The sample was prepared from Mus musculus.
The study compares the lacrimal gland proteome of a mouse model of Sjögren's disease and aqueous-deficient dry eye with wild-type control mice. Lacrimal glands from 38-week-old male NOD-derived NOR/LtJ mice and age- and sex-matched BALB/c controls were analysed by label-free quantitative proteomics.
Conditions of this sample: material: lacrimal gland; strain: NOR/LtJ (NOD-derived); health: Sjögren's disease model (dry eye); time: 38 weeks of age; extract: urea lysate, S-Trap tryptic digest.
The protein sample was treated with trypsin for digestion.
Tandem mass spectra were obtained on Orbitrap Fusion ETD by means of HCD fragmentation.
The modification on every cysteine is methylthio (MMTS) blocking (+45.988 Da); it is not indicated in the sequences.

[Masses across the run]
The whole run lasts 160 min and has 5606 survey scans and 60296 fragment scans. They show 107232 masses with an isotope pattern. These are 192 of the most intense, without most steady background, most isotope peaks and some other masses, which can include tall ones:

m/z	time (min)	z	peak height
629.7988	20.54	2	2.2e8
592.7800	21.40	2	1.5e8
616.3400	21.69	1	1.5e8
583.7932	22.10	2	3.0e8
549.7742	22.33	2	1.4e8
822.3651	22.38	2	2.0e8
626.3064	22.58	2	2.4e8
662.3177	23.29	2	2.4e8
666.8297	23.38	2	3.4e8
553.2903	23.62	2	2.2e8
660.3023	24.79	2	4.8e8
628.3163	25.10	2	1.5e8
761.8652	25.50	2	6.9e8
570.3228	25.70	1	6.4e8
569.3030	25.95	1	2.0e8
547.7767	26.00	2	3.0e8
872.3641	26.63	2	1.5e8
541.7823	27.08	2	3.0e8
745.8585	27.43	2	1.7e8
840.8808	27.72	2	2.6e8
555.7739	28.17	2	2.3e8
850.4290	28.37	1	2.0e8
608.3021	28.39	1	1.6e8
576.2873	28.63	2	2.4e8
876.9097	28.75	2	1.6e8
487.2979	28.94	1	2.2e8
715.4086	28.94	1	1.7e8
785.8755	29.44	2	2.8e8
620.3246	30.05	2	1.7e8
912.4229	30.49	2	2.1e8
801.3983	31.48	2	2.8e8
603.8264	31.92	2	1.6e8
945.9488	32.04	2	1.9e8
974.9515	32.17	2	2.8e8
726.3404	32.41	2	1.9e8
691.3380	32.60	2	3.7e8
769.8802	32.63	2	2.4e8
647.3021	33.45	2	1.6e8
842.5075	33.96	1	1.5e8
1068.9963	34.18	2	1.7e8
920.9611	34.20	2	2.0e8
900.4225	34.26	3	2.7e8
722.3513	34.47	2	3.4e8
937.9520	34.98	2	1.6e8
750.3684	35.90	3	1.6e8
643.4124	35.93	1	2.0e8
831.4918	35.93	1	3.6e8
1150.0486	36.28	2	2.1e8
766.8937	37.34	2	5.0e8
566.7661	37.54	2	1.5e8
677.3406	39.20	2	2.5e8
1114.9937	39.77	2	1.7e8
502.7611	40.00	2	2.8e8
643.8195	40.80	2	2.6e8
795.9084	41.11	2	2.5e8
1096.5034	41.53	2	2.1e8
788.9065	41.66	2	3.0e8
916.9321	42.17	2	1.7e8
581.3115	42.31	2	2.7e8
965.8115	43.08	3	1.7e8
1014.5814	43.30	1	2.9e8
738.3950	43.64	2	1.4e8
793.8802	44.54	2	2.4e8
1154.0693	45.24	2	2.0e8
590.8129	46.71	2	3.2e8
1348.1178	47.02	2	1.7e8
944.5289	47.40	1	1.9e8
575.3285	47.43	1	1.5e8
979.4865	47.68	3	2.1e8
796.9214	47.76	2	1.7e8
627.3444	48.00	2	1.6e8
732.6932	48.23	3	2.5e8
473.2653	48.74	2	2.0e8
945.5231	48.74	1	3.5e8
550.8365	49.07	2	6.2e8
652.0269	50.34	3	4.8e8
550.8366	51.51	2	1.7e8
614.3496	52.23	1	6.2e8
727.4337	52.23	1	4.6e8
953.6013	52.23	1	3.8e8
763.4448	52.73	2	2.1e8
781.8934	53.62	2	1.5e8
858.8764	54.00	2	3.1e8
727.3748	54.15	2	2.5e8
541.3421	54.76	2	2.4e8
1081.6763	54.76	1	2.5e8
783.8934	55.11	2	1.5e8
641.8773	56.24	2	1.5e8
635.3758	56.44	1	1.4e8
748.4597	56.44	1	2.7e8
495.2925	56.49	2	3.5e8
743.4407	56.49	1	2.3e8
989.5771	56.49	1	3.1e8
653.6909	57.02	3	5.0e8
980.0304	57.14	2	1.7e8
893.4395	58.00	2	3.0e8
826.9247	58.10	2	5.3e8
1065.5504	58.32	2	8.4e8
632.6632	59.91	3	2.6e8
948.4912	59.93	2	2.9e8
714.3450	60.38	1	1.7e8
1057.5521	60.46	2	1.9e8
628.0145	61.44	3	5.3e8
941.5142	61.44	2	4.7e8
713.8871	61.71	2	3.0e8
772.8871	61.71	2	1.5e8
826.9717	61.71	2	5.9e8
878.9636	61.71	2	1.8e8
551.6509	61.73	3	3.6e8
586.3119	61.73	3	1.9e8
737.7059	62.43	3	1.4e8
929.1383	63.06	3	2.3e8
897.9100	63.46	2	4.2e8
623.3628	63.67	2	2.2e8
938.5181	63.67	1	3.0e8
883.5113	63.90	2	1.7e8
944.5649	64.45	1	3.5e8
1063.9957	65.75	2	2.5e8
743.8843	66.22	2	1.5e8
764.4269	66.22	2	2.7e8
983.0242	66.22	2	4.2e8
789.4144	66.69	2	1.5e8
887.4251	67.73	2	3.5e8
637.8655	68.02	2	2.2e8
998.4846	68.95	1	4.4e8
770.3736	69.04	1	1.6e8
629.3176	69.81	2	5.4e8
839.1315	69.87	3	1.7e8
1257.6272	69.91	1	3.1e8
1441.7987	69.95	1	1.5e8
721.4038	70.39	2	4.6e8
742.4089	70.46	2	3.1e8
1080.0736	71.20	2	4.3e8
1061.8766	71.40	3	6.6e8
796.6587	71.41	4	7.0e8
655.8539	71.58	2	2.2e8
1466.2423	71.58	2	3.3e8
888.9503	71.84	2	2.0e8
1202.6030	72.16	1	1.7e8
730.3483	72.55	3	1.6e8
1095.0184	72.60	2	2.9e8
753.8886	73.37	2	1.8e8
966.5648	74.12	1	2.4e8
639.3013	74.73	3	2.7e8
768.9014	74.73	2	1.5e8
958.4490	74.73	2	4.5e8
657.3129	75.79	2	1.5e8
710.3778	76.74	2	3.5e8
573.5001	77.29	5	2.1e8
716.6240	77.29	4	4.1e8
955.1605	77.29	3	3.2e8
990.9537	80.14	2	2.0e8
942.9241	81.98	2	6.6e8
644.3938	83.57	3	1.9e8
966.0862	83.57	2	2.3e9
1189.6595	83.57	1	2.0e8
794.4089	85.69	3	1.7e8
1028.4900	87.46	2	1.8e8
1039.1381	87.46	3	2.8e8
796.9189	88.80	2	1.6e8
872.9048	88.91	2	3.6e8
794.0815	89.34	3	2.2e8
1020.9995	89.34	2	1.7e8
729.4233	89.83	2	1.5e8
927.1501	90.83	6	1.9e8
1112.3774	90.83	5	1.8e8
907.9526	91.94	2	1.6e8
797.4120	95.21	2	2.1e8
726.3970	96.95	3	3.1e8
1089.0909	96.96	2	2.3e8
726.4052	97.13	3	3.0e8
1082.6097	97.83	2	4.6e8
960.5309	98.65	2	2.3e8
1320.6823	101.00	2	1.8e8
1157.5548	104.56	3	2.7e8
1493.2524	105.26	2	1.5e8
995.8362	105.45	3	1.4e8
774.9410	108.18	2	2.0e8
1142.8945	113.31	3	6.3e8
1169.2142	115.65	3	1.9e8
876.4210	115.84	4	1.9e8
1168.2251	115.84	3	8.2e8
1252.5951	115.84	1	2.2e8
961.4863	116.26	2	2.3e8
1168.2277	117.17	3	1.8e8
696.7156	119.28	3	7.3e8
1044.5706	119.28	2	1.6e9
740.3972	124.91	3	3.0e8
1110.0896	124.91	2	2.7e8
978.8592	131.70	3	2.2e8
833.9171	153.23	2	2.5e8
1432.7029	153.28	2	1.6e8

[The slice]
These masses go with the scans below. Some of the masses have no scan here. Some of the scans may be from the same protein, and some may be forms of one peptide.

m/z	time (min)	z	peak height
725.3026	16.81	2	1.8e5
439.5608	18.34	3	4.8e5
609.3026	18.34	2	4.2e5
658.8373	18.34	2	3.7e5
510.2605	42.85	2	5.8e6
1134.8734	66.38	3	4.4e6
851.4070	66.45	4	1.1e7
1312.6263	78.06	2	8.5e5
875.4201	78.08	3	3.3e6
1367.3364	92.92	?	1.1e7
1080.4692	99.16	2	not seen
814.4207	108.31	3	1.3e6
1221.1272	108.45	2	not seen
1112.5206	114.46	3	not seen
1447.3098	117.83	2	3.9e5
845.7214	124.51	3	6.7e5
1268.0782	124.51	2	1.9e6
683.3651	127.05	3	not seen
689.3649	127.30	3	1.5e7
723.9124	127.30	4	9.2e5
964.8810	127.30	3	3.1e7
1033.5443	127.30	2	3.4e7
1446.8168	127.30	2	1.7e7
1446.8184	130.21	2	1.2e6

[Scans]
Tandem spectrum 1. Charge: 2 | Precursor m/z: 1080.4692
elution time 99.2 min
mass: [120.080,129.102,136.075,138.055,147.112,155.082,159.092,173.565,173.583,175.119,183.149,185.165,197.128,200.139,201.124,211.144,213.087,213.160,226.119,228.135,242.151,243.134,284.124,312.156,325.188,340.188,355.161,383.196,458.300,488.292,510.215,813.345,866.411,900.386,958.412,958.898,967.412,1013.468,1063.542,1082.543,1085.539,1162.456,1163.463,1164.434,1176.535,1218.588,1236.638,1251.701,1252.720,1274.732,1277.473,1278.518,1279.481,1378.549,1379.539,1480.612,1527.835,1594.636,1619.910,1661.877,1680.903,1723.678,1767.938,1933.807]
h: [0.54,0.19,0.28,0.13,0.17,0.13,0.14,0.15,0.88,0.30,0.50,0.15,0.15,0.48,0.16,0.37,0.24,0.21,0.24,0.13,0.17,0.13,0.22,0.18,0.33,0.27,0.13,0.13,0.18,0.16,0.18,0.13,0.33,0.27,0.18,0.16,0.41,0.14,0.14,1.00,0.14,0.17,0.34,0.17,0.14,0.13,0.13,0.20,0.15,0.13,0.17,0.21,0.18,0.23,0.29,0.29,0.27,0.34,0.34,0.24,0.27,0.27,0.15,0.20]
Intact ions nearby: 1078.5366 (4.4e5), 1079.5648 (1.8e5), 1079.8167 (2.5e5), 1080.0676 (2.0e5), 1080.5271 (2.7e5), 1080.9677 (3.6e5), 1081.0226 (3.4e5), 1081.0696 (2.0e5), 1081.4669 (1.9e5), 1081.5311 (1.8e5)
Matched peaks:
* 175.119 = y1+ +R
* 510.215 = y4+ +SVC
* 813.345 = y7+ +TMA
* 900.386 = y8+ +S
* 1013.468 = y9+ +L
* 1162.456 = y10+ +C
* 1277.473 = y11+ +D
* 1378.549 = y12+ +T
* 228.135 = b2+ +NL
* 325.188 = b3+ +P
* 866.411 = b8-NH3+
* 200.139 = a2+
Likeliest peptide: NLPIENTTDCLSTMASVCR, 99%

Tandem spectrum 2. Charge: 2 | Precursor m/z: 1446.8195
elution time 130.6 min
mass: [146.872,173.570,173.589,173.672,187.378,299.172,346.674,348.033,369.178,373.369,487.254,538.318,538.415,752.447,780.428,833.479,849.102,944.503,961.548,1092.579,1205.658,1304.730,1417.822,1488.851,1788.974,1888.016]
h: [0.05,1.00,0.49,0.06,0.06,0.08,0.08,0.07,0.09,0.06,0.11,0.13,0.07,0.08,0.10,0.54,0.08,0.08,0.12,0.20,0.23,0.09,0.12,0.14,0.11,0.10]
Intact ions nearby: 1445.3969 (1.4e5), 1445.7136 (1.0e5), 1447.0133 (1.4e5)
Matched peaks:
* 833.479 = y7+
* 961.548 = y8+ +Q
* 1092.579 = y9+ +M
* 1205.658 = y10+ +I
* 1304.730 = y11+ +V
* 1417.822 = y12+ +L
* 1488.851 = y13+ +A
* 299.172 = b4+
* 780.428 = b9+
* 944.503 = y8-NH3+
* 369.178 = internal-GPVD
* 487.254 = internal-PFLE
Likeliest peptide: ALGGIGPVDLLVNNAALVIMQPFLEVTK, 90%

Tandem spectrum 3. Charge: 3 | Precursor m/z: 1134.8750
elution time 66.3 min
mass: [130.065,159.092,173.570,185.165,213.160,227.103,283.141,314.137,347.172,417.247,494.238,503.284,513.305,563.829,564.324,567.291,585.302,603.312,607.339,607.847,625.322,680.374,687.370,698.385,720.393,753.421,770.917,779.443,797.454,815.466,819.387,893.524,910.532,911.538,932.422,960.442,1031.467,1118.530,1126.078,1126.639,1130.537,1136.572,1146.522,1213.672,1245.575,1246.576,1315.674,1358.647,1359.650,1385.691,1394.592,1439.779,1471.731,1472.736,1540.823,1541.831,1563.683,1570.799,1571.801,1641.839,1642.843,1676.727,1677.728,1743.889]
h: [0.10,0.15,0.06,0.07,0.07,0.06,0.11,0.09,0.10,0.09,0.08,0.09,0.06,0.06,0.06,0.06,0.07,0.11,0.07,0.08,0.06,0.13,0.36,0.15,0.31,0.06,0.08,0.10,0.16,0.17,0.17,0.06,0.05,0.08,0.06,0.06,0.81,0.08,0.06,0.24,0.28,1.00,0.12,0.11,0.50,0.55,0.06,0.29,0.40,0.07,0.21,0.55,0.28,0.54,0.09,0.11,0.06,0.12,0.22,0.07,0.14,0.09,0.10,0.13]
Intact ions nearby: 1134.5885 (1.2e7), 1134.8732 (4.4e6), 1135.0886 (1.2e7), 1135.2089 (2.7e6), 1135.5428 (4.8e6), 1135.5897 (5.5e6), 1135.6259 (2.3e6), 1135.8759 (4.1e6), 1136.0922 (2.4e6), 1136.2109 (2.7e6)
Matched peaks:
* 503.284 = y5+
* 687.370 = y7+ +PS
* 815.466 = y8+ +K
* 1126.639 = y11+ +PTI
* 563.829 = y11++
* 1213.672 = y12+ +S
* 607.339 = y12++
* 1439.779 = y14+ +PE
* 720.393 = y14++
* 1540.823 = y15+ +T
* 770.917 = y15++
* 347.172 = b3+ +AFQ
* 494.238 = b4+ +F
* 1146.522 = b10+
* 1394.592 = b12+ +VC
* 1676.727 = b15+ +PAN
* 1358.647 = b24++
* 797.454 = y8-H2O+
* 910.532 = y9-H2O+
* 1118.530 = a10+
* 283.141 = internal-PAN
* 314.137 = internal-PES
* 625.322 = internal-PESPTI
* 159.092 = imm. W
* 1541.831 = y15+ 13C
* 1677.728 = b15+ 13C
Likeliest peptide: AFQFVETHGEVCPANWTPESPTIKPSPTASK, 90%
Looks chimeric with: LVGQGATAVLLDVPDSEGEAQAK [z=2] - b2+ 213.160, y4+ 417.247, y6+ 603.312, b8+ 698.385, y8+ 819.387, y10+ 1031.467, y11+ 1130.537, y14+ 1471.731, y15+ 1570.799, y16+ 1641.839

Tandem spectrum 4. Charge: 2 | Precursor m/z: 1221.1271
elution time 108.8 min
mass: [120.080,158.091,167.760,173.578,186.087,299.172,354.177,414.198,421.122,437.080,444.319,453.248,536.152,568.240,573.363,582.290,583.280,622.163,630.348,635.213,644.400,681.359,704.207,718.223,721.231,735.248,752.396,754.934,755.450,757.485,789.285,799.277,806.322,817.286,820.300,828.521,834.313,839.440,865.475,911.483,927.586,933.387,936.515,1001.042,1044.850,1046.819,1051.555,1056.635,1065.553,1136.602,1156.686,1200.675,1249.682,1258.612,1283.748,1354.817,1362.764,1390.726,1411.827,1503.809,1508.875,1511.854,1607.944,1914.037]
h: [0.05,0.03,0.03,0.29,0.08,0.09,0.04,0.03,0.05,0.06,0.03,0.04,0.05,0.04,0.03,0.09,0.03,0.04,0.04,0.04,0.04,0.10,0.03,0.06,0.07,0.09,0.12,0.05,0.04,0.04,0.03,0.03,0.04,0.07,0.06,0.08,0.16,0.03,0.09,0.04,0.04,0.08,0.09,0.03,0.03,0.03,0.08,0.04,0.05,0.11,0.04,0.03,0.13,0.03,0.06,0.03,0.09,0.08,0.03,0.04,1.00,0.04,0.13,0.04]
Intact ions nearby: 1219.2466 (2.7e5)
Matched peaks:
* 444.319 = y4+
* 573.363 = y5+ +E
* 644.400 = y6+ +A
* 757.485 = y7+ +L
* 828.521 = y8+ +A
* 927.586 = y9+ +V
* 1056.635 = y10+ +E
* 1283.748 = y13+ +GAV
* 1354.817 = y14+ +A
* 1411.827 = y15+ +G
* 1508.875 = y16+ +P
* 754.934 = y16++
* 1607.944 = y17+ +V
* 186.087 = b2+ +NA
* 299.172 = b3+ +I
* 414.198 = b4+ +D
* 735.248 = b7+ +DGC
* 834.313 = b8+ +V
* 933.387 = b9+ +V
* 568.240 = b6-H2O+
* 718.223 = b7-NH3+
* 817.286 = b8-NH3+
* 158.091 = a2+
* 806.322 = a8+
* 354.177 = internal-PGAGA
* 421.122 = internal-DGCV
* 437.080 = internal-DDGC
* 453.248 = internal-PGAGAV
Likeliest peptide: NAIDDGCVVPGAGAVEVALAEALIK, 99%

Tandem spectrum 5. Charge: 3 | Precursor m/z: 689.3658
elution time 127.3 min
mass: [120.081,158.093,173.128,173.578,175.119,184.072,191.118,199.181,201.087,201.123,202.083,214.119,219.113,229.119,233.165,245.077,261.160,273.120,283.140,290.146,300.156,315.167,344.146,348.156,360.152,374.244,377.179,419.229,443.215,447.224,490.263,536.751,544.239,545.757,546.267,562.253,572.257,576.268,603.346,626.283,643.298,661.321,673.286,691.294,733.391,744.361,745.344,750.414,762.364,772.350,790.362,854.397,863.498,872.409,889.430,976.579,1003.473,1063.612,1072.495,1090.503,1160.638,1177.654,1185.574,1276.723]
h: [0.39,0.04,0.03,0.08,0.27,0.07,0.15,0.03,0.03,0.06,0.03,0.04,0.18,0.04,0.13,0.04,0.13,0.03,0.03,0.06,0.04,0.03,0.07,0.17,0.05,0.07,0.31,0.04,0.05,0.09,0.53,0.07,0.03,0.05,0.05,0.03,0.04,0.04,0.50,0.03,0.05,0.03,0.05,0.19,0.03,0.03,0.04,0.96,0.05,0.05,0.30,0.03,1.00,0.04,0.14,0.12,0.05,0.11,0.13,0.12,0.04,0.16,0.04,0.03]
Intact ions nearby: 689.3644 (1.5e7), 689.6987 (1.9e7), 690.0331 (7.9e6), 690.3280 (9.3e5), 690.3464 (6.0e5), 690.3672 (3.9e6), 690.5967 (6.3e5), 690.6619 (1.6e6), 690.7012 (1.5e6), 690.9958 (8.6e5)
Matched peaks:
* 175.119 = y1+ +R
* 290.146 = y2+ +D
* 377.179 = y3+ +S
* 490.263 = y4+ +L
* 603.346 = y5+ +L
* 750.414 = y6+ +F
* 863.498 = y7+ +L
* 976.579 = y8+ +I
* 1063.612 = y9+ +S
* 1177.654 = y10+ +N
* 1276.723 = y11+ +V
* 219.113 = b2+ +FA
* 348.156 = b3+ +E
* 447.224 = b4+ +V
* 576.268 = b5+ +E
* 691.294 = b6+ +D
* 790.362 = b7+ +V
* 889.430 = b8+ +V
* 1003.473 = b9+ +N
* 1090.503 = b10+ +S
* 158.093 = y1-NH3+
* 273.120 = y2-NH3+
* 360.152 = y3-NH3+
* 733.391 = y6-NH3+
* 1160.638 = y10-NH3+
* 673.286 = b6-H2O+
* 772.350 = b7-H2O+
* 1072.495 = b10-H2O+
* 1185.574 = b11-H2O+
* 191.118 = a2+
* 419.229 = a4+
* 762.364 = a7+
* 173.128 = internal-SI-CO
* 184.072 = internal-NS-H2O
* 201.087 = internal-AE
* 201.123 = internal-SI
* 202.083 = internal-NS
* 214.119 = internal-VN
* 229.119 = internal-EV
* 233.165 = internal-LF-CO
* 245.077 = internal-ED
* 261.160 = internal-LF
* 300.156 = internal-AEV
* 315.167 = internal-NSI
* 344.146 = internal-VED
* 374.244 = internal-ILF
* 443.215 = internal-VEDV
* 120.081 = imm. F
Likeliest peptide: FAEVEDVVNSILFLLSDR, 99%

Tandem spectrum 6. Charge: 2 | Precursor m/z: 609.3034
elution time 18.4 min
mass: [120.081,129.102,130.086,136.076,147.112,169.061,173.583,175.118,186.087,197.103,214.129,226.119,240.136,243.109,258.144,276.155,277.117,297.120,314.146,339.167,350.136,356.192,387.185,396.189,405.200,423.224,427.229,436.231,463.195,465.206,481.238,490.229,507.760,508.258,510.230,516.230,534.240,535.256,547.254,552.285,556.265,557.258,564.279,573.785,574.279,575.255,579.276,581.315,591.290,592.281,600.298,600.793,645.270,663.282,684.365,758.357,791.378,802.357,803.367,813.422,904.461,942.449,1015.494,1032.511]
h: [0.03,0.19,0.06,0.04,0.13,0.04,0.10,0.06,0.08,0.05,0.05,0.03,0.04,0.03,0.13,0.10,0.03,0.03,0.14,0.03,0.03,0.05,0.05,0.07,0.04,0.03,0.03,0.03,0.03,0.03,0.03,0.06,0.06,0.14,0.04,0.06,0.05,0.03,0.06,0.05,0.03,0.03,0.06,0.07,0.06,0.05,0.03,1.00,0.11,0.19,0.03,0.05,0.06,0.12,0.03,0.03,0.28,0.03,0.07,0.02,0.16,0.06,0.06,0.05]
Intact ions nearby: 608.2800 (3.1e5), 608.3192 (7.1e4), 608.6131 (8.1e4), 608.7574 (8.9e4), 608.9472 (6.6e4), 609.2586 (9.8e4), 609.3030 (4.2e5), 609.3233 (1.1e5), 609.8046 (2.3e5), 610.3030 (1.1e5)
Matched peaks:
* 147.112 = y1+ +K
* 276.155 = y2+ +E
* 405.200 = y3+ +E
* 534.240 = y4+ +E
* 663.282 = y5+ +E
* 791.378 = y6+ +K
* 396.189 = y6++
* 904.461 = y7+ +I
* 1032.511 = y8+ +Q
* 573.785 = y9++ +N
* 186.087 = b2+ +AN
* 314.146 = b3+ +Q
* 427.229 = b4+ +I
* 684.365 = b6+ +KE
* 942.449 = b8+ +EE
* 129.102 = y1-H2O+
* 130.086 = y1-NH3+
* 258.144 = y2-H2O+
* 387.185 = y3-H2O+
* 516.230 = y4-H2O+
* 645.270 = y5-H2O+
* 1015.494 = y8-NH3+
* 507.760 = y8-H2O++
* 169.061 = b2-NH3+
* 297.120 = b3-NH3+
* 600.298 = parent-H2O++
* 600.793 = parent-NH3++
* 243.109 = internal-NQ
* 356.192 = internal-NQI
Likeliest peptide: ANQIKEEEEK, 99%

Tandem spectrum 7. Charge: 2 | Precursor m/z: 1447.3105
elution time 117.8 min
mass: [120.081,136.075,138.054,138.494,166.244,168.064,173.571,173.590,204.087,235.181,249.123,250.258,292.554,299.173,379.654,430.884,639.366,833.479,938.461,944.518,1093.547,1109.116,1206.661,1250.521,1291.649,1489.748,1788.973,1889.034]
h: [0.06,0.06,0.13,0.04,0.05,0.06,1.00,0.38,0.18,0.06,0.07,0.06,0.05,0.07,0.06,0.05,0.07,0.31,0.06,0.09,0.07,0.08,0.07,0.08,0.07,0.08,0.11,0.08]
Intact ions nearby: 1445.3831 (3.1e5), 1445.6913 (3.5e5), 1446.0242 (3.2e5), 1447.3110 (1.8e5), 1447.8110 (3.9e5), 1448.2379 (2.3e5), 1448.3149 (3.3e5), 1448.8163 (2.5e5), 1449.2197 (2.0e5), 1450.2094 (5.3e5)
Matched peaks:
* 833.479 = y7+
* 1093.547 = y9+ +MQ(deam)
* 1206.661 = y10+ +I
* 1788.973 = y16+
* 944.518 = y17++ +V
* 299.173 = b4+
* 120.081 = imm. F
Likeliest peptide: ALGGIGPVDLLVNNAALVIMQ(deam)PFLEVTK, 45% or ALGGIGPVDLLVNN(deam)AALVIMQPFLEVTK, 5% or ALGGIGPVDLLVN(deam)NAALVIMQPFLEVTK, 5%
These differ only in where the modification sits.

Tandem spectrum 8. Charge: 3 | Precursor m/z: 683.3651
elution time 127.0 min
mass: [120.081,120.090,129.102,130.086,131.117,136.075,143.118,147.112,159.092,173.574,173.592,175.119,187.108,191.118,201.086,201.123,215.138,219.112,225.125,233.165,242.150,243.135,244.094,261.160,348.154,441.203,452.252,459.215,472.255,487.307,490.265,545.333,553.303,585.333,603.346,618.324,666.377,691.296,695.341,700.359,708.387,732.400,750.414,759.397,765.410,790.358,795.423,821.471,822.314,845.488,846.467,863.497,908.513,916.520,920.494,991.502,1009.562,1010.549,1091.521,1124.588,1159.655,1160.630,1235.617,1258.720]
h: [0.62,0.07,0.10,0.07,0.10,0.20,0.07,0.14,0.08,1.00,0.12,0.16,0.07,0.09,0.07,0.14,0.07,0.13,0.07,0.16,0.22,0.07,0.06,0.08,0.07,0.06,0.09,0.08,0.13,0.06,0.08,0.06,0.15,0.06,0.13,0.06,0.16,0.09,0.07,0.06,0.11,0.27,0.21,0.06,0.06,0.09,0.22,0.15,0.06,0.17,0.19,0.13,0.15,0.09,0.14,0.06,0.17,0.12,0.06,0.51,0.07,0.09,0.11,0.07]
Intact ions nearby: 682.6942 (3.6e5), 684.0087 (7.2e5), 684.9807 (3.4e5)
Matched peaks: none
Likeliest peptide: no confident match

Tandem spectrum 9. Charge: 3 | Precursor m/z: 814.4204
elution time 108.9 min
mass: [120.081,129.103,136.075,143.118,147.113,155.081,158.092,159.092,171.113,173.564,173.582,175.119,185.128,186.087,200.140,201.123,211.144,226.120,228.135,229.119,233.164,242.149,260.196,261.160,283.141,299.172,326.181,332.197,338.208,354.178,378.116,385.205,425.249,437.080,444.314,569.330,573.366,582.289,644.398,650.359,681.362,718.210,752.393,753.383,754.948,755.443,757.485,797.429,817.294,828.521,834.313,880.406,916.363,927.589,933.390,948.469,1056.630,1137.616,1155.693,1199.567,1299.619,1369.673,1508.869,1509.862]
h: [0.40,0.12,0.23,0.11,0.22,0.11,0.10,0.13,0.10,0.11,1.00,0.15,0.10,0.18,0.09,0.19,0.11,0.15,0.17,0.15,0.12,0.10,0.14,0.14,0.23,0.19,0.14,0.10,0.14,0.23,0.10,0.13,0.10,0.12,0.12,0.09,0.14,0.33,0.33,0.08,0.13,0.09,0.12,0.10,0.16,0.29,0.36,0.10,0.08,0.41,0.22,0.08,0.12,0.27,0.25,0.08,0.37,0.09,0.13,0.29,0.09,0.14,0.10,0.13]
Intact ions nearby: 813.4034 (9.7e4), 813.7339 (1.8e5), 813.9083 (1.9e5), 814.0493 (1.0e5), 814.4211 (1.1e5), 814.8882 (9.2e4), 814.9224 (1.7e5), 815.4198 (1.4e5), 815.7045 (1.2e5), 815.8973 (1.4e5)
The same neutral mass as scan 4, at another charge and at about the same time. The peaks in common include scan 4's y5+, y6+, y7+, y8+, y9+, y10+, y16+ and y16++.
Matched peaks:
* 147.113 = y1+ +K
* 260.196 = y2+ +I
* 444.314 = y4+ +AL
* 573.366 = y5+ +E
* 644.398 = y6+ +A
* 757.485 = y7+ +L
* 828.521 = y8+ +A
* 927.589 = y9+ +V
* 1056.630 = y10+ +E
* 1155.693 = y11+ +V
* 1508.869 = y16+
* 754.948 = y16++
* 186.087 = b2+ +NA
* 299.172 = b3+ +I
* 834.313 = b8+
* 933.390 = b9+ +V
* 129.103 = y1-H2O+
* 718.210 = b7-NH3+
* 817.294 = b8-NH3+
* 916.363 = b9-NH3+
* 158.092 = a2+
* 226.120 = internal-PGA
* 228.135 = internal-GAV
* 283.141 = internal-PGAG
* 354.178 = internal-PGAGA
* 385.205 = internal-ALAE
* 437.080 = internal-DDGC
* 1509.862 = y16+ 13C
Likeliest peptide: NAIDDGCVVPGAGAVEVALAEALIK, 99%

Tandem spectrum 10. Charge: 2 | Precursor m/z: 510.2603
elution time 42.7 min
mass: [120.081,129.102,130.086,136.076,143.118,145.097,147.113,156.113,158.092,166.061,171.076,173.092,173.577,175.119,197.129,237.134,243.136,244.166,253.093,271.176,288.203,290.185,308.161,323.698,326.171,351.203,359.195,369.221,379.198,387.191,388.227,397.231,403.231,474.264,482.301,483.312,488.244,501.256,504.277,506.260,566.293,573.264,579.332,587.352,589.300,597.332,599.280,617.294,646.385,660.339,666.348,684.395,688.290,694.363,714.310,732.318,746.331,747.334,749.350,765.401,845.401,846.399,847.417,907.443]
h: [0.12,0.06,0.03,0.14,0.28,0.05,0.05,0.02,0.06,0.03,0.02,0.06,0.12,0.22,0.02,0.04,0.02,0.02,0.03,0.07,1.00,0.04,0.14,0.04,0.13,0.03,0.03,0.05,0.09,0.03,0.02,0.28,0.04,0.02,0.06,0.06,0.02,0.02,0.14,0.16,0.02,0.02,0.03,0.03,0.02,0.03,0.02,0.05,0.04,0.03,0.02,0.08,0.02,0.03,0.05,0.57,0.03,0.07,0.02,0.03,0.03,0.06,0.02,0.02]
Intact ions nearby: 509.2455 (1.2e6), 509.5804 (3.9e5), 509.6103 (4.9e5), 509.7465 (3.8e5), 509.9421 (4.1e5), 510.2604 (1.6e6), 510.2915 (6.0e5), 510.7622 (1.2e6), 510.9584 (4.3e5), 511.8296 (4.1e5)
Matched peaks:
* 175.119 = y1+ +R
* 288.203 = y2+ +L
* 403.231 = y3+ +D
* 488.244 = b5+
* 617.294 = b6+ +E
* 732.318 = b7+ +D
* 845.401 = b8+ +L
* 158.092 = y1-NH3+
* 271.176 = y2-NH3+
* 599.280 = b6-H2O+
* 714.310 = b7-H2O+
* 143.118 = a2+
* 589.300 = a6+
* 501.256 = parent-H2O++
Likeliest peptide: LGAVM(ox)EDLR, 40% or GDYPLEAVR, 30%

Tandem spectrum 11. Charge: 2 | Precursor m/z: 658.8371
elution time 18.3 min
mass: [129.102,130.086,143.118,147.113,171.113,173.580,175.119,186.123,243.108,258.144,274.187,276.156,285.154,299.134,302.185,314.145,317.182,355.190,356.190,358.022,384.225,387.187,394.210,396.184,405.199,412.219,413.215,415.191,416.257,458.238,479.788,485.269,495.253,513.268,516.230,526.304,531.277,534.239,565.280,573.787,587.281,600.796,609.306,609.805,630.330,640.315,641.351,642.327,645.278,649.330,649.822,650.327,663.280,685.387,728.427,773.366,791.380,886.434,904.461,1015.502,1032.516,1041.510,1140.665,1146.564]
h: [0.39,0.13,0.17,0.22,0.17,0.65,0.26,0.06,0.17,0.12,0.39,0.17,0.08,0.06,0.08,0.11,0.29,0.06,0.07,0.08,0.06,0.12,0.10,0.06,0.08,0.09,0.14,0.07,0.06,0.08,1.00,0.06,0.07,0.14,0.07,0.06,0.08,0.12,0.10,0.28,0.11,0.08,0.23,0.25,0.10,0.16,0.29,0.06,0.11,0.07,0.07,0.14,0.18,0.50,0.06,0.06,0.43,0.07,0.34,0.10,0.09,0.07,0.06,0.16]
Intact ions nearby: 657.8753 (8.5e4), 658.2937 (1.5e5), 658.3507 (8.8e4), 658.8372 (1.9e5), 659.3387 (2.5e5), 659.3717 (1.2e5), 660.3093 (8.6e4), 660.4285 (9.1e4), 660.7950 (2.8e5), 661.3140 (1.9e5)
Compared with scan 6, this peptide measures about 99.07 Da heavier. The two peak together, so the shorter may have broken off the longer in the ion source. Shared peaks include that scan's y2+, y3+, y4+, y5+, y6+, y7+, y8+ and y9++. Shifted by that mass: that scan's b2+ to 285.154 (b3+ here), b3+ to 413.215 (b4+ here), b4+ to 526.304 (b5+ here), b8+ to 1041.510 (b9+ here).
Matched peaks:
* 147.113 = y1+ +K
* 276.156 = y2+ +E
* 405.199 = y3+ +E
* 534.239 = y4+ +E
* 663.280 = y5+ +E
* 791.380 = y6+ +K
* 904.461 = y7+ +I
* 1032.516 = y8+ +Q
* 1146.564 = y9+ +N
* 573.787 = y9++
* 609.306 = y10++ +A
* 171.113 = b2+ +VA
* 285.154 = b3+ +N
* 413.215 = b4+ +Q
* 526.304 = b5+ +I
* 1041.510 = b9+
* 129.102 = y1-H2O+
* 130.086 = y1-NH3+
* 258.144 = y2-H2O+
* 387.187 = y3-H2O+
* 516.230 = y4-H2O+
* 645.278 = y5-H2O+
* 773.366 = y6-H2O+
* 1015.502 = y8-NH3+
* 565.280 = y9-NH3++
* 600.796 = y10-NH3++
* 396.184 = b4-NH3+
* 143.118 = a2+
* 649.822 = parent-H2O++
* 650.327 = parent-NH3++
* 243.108 = internal-NQ
* 314.145 = internal-ANQ
* 356.190 = internal-NQI
* 609.805 = y10++ 13C
Likeliest peptide: VANQIKEEEEK, 99%

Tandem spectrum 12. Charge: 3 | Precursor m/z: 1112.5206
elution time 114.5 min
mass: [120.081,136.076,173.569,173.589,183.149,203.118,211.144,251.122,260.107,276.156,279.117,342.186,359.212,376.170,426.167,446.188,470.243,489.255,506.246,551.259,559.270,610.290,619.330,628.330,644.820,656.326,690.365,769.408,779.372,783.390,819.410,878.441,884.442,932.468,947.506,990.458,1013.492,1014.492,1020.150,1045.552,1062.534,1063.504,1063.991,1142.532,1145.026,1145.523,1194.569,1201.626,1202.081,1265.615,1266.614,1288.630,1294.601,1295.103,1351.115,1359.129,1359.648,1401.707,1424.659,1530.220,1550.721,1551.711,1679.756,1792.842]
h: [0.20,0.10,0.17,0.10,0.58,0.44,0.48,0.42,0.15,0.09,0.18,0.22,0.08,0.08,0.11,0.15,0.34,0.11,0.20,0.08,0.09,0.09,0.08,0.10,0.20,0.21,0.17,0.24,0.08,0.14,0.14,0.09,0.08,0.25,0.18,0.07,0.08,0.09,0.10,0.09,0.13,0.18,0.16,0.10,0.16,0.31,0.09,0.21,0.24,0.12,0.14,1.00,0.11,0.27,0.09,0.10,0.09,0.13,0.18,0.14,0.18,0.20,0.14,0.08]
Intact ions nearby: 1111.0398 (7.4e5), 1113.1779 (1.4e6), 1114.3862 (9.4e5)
Matched peaks:
* 276.156 = y2+ +EK
* 506.246 = y4+ +TE
* 619.330 = y5+ +L
* 690.365 = y6+ +A
* 819.410 = y7+ +E
* 947.506 = y8+ +K
* 1062.534 = y9+ +D
* 1288.630 = y11+ +PE
* 644.820 = y11++
* 1401.707 = y12+ +L
* 1550.721 = y13+ +C
* 1679.756 = y14+ +E
* 1792.842 = y15+ +L
* 1145.026 = y19++
* 1294.601 = y21++ +WL
* 1063.504 = y26+++
* 279.117 = b2+ +FM
* 376.170 = b3+ +P
* 489.255 = b4+ +I
* 1359.129 = b22++
* 251.122 = a2+
* 342.186 = internal-MPI
* 426.167 = internal-YFD
* 446.188 = internal-MQW
* 470.243 = internal-PIMQ
* 559.270 = internal-IMQW
* 656.326 = internal-PIMQW
* 769.408 = internal-PIMQWL
* 120.081 = imm. F
* 136.076 = imm. Y
* 1145.523 = y19++ 13C
* 1295.103 = y21++ 13C
* 1551.711 = y13+ 13C
Likeliest peptide: FMPIMQWLYFDALECLPEDKEALTEEK, 99%

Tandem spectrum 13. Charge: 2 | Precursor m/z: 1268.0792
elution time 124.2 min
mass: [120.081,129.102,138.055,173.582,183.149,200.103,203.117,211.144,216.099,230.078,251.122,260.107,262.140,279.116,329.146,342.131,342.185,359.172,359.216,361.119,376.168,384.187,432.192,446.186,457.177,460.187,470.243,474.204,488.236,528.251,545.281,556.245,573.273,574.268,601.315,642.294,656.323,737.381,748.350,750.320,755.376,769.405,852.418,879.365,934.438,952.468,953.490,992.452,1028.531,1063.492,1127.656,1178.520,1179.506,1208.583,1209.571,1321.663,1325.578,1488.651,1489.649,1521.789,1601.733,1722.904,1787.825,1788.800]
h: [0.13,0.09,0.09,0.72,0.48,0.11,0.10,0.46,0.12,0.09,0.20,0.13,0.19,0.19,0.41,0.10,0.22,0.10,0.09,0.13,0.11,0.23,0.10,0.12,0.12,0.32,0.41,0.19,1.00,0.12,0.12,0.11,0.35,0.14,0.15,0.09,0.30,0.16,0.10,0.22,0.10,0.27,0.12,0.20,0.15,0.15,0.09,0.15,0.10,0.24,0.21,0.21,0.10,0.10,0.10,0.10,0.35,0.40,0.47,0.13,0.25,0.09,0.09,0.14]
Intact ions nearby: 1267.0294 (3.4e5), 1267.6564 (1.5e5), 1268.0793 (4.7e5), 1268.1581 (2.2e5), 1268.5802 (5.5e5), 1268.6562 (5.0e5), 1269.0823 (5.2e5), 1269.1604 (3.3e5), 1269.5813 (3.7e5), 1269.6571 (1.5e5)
Compared with scan 12, this peptide measures about 800.40 Da lighter. Recurring here: that scan's b2+ and b3+. Shifted by that mass: scan 12's y9+ to 262.140 (y2+ here), y11+ to 488.236 (y4+ here), y12+ to 601.315 (y5+ here), y13+ to 750.320 (y6+ here), y14+ to 879.365 (y7+ here).
Matched peaks:
* 262.140 = y2+ +DK
* 488.236 = y4+ +PE
* 601.315 = y5+ +L
* 750.320 = y6+ +C
* 879.365 = y7+ +E
* 992.452 = y8+ +L
* 1063.492 = y9+ +A
* 1178.520 = y10+ +D
* 1325.578 = y11+ +F
* 1488.651 = y12+ +Y
* 1601.733 = y13+ +L
* 1787.825 = y14+ +W
* 279.116 = b2+ +FM
* 376.168 = b3+ +P
* 748.350 = b6+ +IMQ
* 934.438 = b7+ +W
* 129.102 = y1-H2O+
* 251.122 = a2+
* 342.131 = internal-PED
* 342.185 = internal-MPI
* 446.186 = internal-MQW
* 470.243 = internal-PIMQ
* 656.323 = internal-PIMQW
* 120.081 = imm. F
* 1489.649 = y12+ 13C
Likeliest peptide: FMPIMQWLYFDALECLPEDK, 99%

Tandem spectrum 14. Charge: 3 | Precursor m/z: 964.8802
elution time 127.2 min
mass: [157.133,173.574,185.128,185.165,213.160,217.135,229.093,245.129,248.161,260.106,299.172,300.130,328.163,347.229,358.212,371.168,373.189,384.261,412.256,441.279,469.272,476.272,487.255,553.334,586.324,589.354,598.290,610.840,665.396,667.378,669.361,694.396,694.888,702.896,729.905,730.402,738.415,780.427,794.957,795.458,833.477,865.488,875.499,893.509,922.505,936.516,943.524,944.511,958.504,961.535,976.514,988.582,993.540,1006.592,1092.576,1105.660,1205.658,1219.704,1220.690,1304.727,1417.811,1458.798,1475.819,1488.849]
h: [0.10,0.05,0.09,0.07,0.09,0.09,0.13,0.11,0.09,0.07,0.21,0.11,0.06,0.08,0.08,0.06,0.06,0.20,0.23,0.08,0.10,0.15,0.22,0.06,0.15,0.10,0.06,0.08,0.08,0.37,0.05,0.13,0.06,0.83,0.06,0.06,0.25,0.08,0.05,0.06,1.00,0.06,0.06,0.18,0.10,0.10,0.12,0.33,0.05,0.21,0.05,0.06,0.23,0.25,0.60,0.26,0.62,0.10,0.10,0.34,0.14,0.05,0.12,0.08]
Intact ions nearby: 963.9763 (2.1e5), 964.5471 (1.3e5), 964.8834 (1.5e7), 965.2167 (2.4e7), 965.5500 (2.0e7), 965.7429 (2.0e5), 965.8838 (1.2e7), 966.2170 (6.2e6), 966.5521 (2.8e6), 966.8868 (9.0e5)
The same neutral mass as scan 2, at another charge, but 3 min earlier. Recurring here: that scan's b9+, y7+, y8+, y9+, y10+, y11+, y12+ and y13+.
Matched peaks:
* 248.161 = y2+ +TK
* 347.229 = y3+ +V
* 476.272 = y4+ +E
* 589.354 = y5+ +L
* 833.477 = y7+ +PF
* 961.535 = y8+ +Q
* 1092.576 = y9+ +M
* 1205.658 = y10+ +I
* 1304.727 = y11+ +V
* 1417.811 = y12+ +L
* 1488.849 = y13+ +A
* 185.128 = b2+ +AL
* 299.172 = b4+ +GG
* 412.256 = b5+ +I
* 469.272 = b6+ +G
* 665.396 = b8+ +PV
* 780.427 = b9+ +D
* 893.509 = b10+ +L
* 1006.592 = b11+ +L
* 1105.660 = b12+ +V
* 1219.704 = b13+ +N
* 1475.819 = b16+ +NAA
* 943.524 = y8-H2O+
* 944.511 = y8-NH3+
* 875.499 = b10-H2O+
* 988.582 = b11-H2O+
* 1458.798 = b16-NH3+
* 157.133 = a2+
* 384.261 = a5+
* 441.279 = a6+
* 185.165 = internal-LV-CO
* 213.160 = internal-LV
* 217.135 = internal-PF-CO
* 229.093 = internal-NN
* 245.129 = internal-PF
* 260.106 = internal-MQ
* 300.130 = internal-NNA
* 328.163 = internal-VNN
* 358.212 = internal-PFL
* 371.168 = internal-NNAA
* 373.189 = internal-IMQ
* 487.255 = internal-PFLE
* 586.324 = internal-PFLEV
Likeliest peptide: ALGGIGPVDLLVNNAALVIMQPFLEVTK, 99%

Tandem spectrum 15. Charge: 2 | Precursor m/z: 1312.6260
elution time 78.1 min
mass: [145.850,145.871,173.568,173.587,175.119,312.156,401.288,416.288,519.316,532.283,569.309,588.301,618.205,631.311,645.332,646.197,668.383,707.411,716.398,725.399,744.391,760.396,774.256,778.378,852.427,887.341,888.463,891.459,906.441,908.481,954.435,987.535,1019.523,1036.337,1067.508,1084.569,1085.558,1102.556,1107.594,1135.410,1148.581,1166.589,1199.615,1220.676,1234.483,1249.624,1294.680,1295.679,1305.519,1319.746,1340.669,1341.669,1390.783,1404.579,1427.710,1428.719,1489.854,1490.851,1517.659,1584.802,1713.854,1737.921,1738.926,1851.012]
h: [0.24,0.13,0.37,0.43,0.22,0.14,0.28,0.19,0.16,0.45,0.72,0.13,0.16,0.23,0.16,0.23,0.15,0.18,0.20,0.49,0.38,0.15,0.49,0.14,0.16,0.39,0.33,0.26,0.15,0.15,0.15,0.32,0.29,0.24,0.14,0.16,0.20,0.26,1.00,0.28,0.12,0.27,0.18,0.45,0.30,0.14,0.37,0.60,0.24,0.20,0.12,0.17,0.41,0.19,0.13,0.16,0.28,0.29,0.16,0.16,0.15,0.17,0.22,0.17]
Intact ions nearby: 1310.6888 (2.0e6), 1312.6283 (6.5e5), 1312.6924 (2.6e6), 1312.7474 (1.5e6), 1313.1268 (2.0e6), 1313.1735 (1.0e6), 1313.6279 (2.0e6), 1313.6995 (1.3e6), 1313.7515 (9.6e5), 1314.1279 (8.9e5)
Matched peaks:
* 175.119 = y1+ +R
* 532.283 = y6+
* 760.396 = y8+ +LD
* 1107.594 = y11+ +PHI
* 1220.676 = y12+ +L
* 1319.746 = y13+ +V
* 1390.783 = y14+ +A
* 1489.854 = y15+ +V
* 1737.921 = y17+ +CV
* 1851.012 = y18+ +L
* 646.197 = b5+
* 774.256 = b6+ +Q
* 887.341 = b7+ +L
* 1036.337 = b8+ +C
* 1135.410 = b9+ +V
* 1234.483 = b10+ +V
* 1305.519 = b11+ +A
* 1404.579 = b12+ +V
* 1517.659 = b13+ +L
* 618.205 = a5+
* 1490.851 = y15+ 13C
* 1738.926 = y17+ 13C
Likeliest peptide: TCEEHQLCVVAVLPHILDTGAAGR, 99%

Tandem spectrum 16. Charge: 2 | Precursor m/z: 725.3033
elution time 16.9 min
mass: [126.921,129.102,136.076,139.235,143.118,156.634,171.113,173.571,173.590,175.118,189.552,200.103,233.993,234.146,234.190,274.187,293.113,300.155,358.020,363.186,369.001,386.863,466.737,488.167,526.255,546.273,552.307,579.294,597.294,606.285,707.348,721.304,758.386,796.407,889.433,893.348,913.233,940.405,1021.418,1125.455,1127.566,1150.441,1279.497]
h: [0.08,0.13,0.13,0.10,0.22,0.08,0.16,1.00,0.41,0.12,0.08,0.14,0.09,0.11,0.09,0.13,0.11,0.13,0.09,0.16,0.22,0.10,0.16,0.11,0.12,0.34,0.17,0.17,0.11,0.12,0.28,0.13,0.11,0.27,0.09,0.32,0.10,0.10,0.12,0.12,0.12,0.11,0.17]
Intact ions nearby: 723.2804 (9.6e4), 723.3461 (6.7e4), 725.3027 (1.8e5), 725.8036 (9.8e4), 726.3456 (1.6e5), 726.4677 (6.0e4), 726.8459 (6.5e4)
Matched peaks:
* 363.186 = y3+ +SEK
* 606.285 = y5+ +QD
* 721.304 = y6+ +D
* 893.348 = y8+ +GD
* 1021.418 = y9+ +Q
* 1150.441 = y10+ +E
* 1279.497 = y11+ +E
* 171.113 = b2+ +AV
* 300.155 = b3+ +E
* 129.102 = y1-H2O+
* 143.118 = a2+
Likeliest peptide: AVEEQGDDQDSEK, 99%

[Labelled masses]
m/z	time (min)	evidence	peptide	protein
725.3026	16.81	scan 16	AVEEQGDDQDSEK	Hnrnpul2
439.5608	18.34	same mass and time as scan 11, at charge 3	VANQIKEEEEK	Sec23ip
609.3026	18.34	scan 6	ANQIKEEEEK	Sec23ip
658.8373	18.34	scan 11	VANQIKEEEEK	Sec23ip
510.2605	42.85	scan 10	LGAVM(ox)EDLR (only a guess)	-
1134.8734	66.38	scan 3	AFQFVETHGEVCPANWTPESPTIKPSPTASK	Prdx3
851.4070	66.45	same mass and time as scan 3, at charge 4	AFQFVETHGEVCPANWTPESPTIKPSPTASK	Prdx3
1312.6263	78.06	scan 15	TCEEHQLCVVAVLPHILDTGAAGR	Pdia6
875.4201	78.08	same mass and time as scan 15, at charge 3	TCEEHQLCVVAVLPHILDTGAAGR	Pdia6
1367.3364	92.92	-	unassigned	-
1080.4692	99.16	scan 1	NLPIENTTDCLSTMASVCR	Cyrib
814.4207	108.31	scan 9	NAIDDGCVVPGAGAVEVALAEALIK	Cct6a
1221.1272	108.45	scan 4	NAIDDGCVVPGAGAVEVALAEALIK	Cct6a
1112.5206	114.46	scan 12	FMPIMQWLYFDALECLPEDKEALTEEK	Uba1
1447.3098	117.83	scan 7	ALGGIGPVDLLVNNAALVIMQ(deam)PFLEVTK (only a guess)	Cbr2, if the peptide is right
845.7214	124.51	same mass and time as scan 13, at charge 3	FMPIMQWLYFDALECLPEDK	Uba1
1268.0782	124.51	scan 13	FMPIMQWLYFDALECLPEDK	Uba1
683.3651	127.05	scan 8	unassigned	-
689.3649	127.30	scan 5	FAEVEDVVNSILFLLSDR	Cbr2
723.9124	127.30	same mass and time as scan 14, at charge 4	ALGGIGPVDLLVNNAALVIMQPFLEVTK	Cbr2
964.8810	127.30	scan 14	ALGGIGPVDLLVNNAALVIMQPFLEVTK	Cbr2
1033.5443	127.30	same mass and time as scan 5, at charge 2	FAEVEDVVNSILFLLSDR	Cbr2
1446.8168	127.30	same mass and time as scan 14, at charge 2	ALGGIGPVDLLVNNAALVIMQPFLEVTK	Cbr2
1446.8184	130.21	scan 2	ALGGIGPVDLLVNNAALVIMQPFLEVTK	Cbr2

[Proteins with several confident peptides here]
- Scans 2, 5 and 14: 2 peptides of Carbonyl reductase [NADPH] 2 (Cbr2, P08074). These scans cover residues 70-97 and 209-226 of its 244 residues. Scan 7 may belong here too.
- Scans 6 and 11: 2 peptides of SEC23-interacting protein (Sec23ip, Q6NZC7). These scans cover residues 903-913 of its 998 residues.
- Scans 12 and 13: 2 peptides of Ubiquitin-like modifier-activating enzyme 1 (Uba1, Q02053). These scans cover residues 417-443 of its 1058 residues.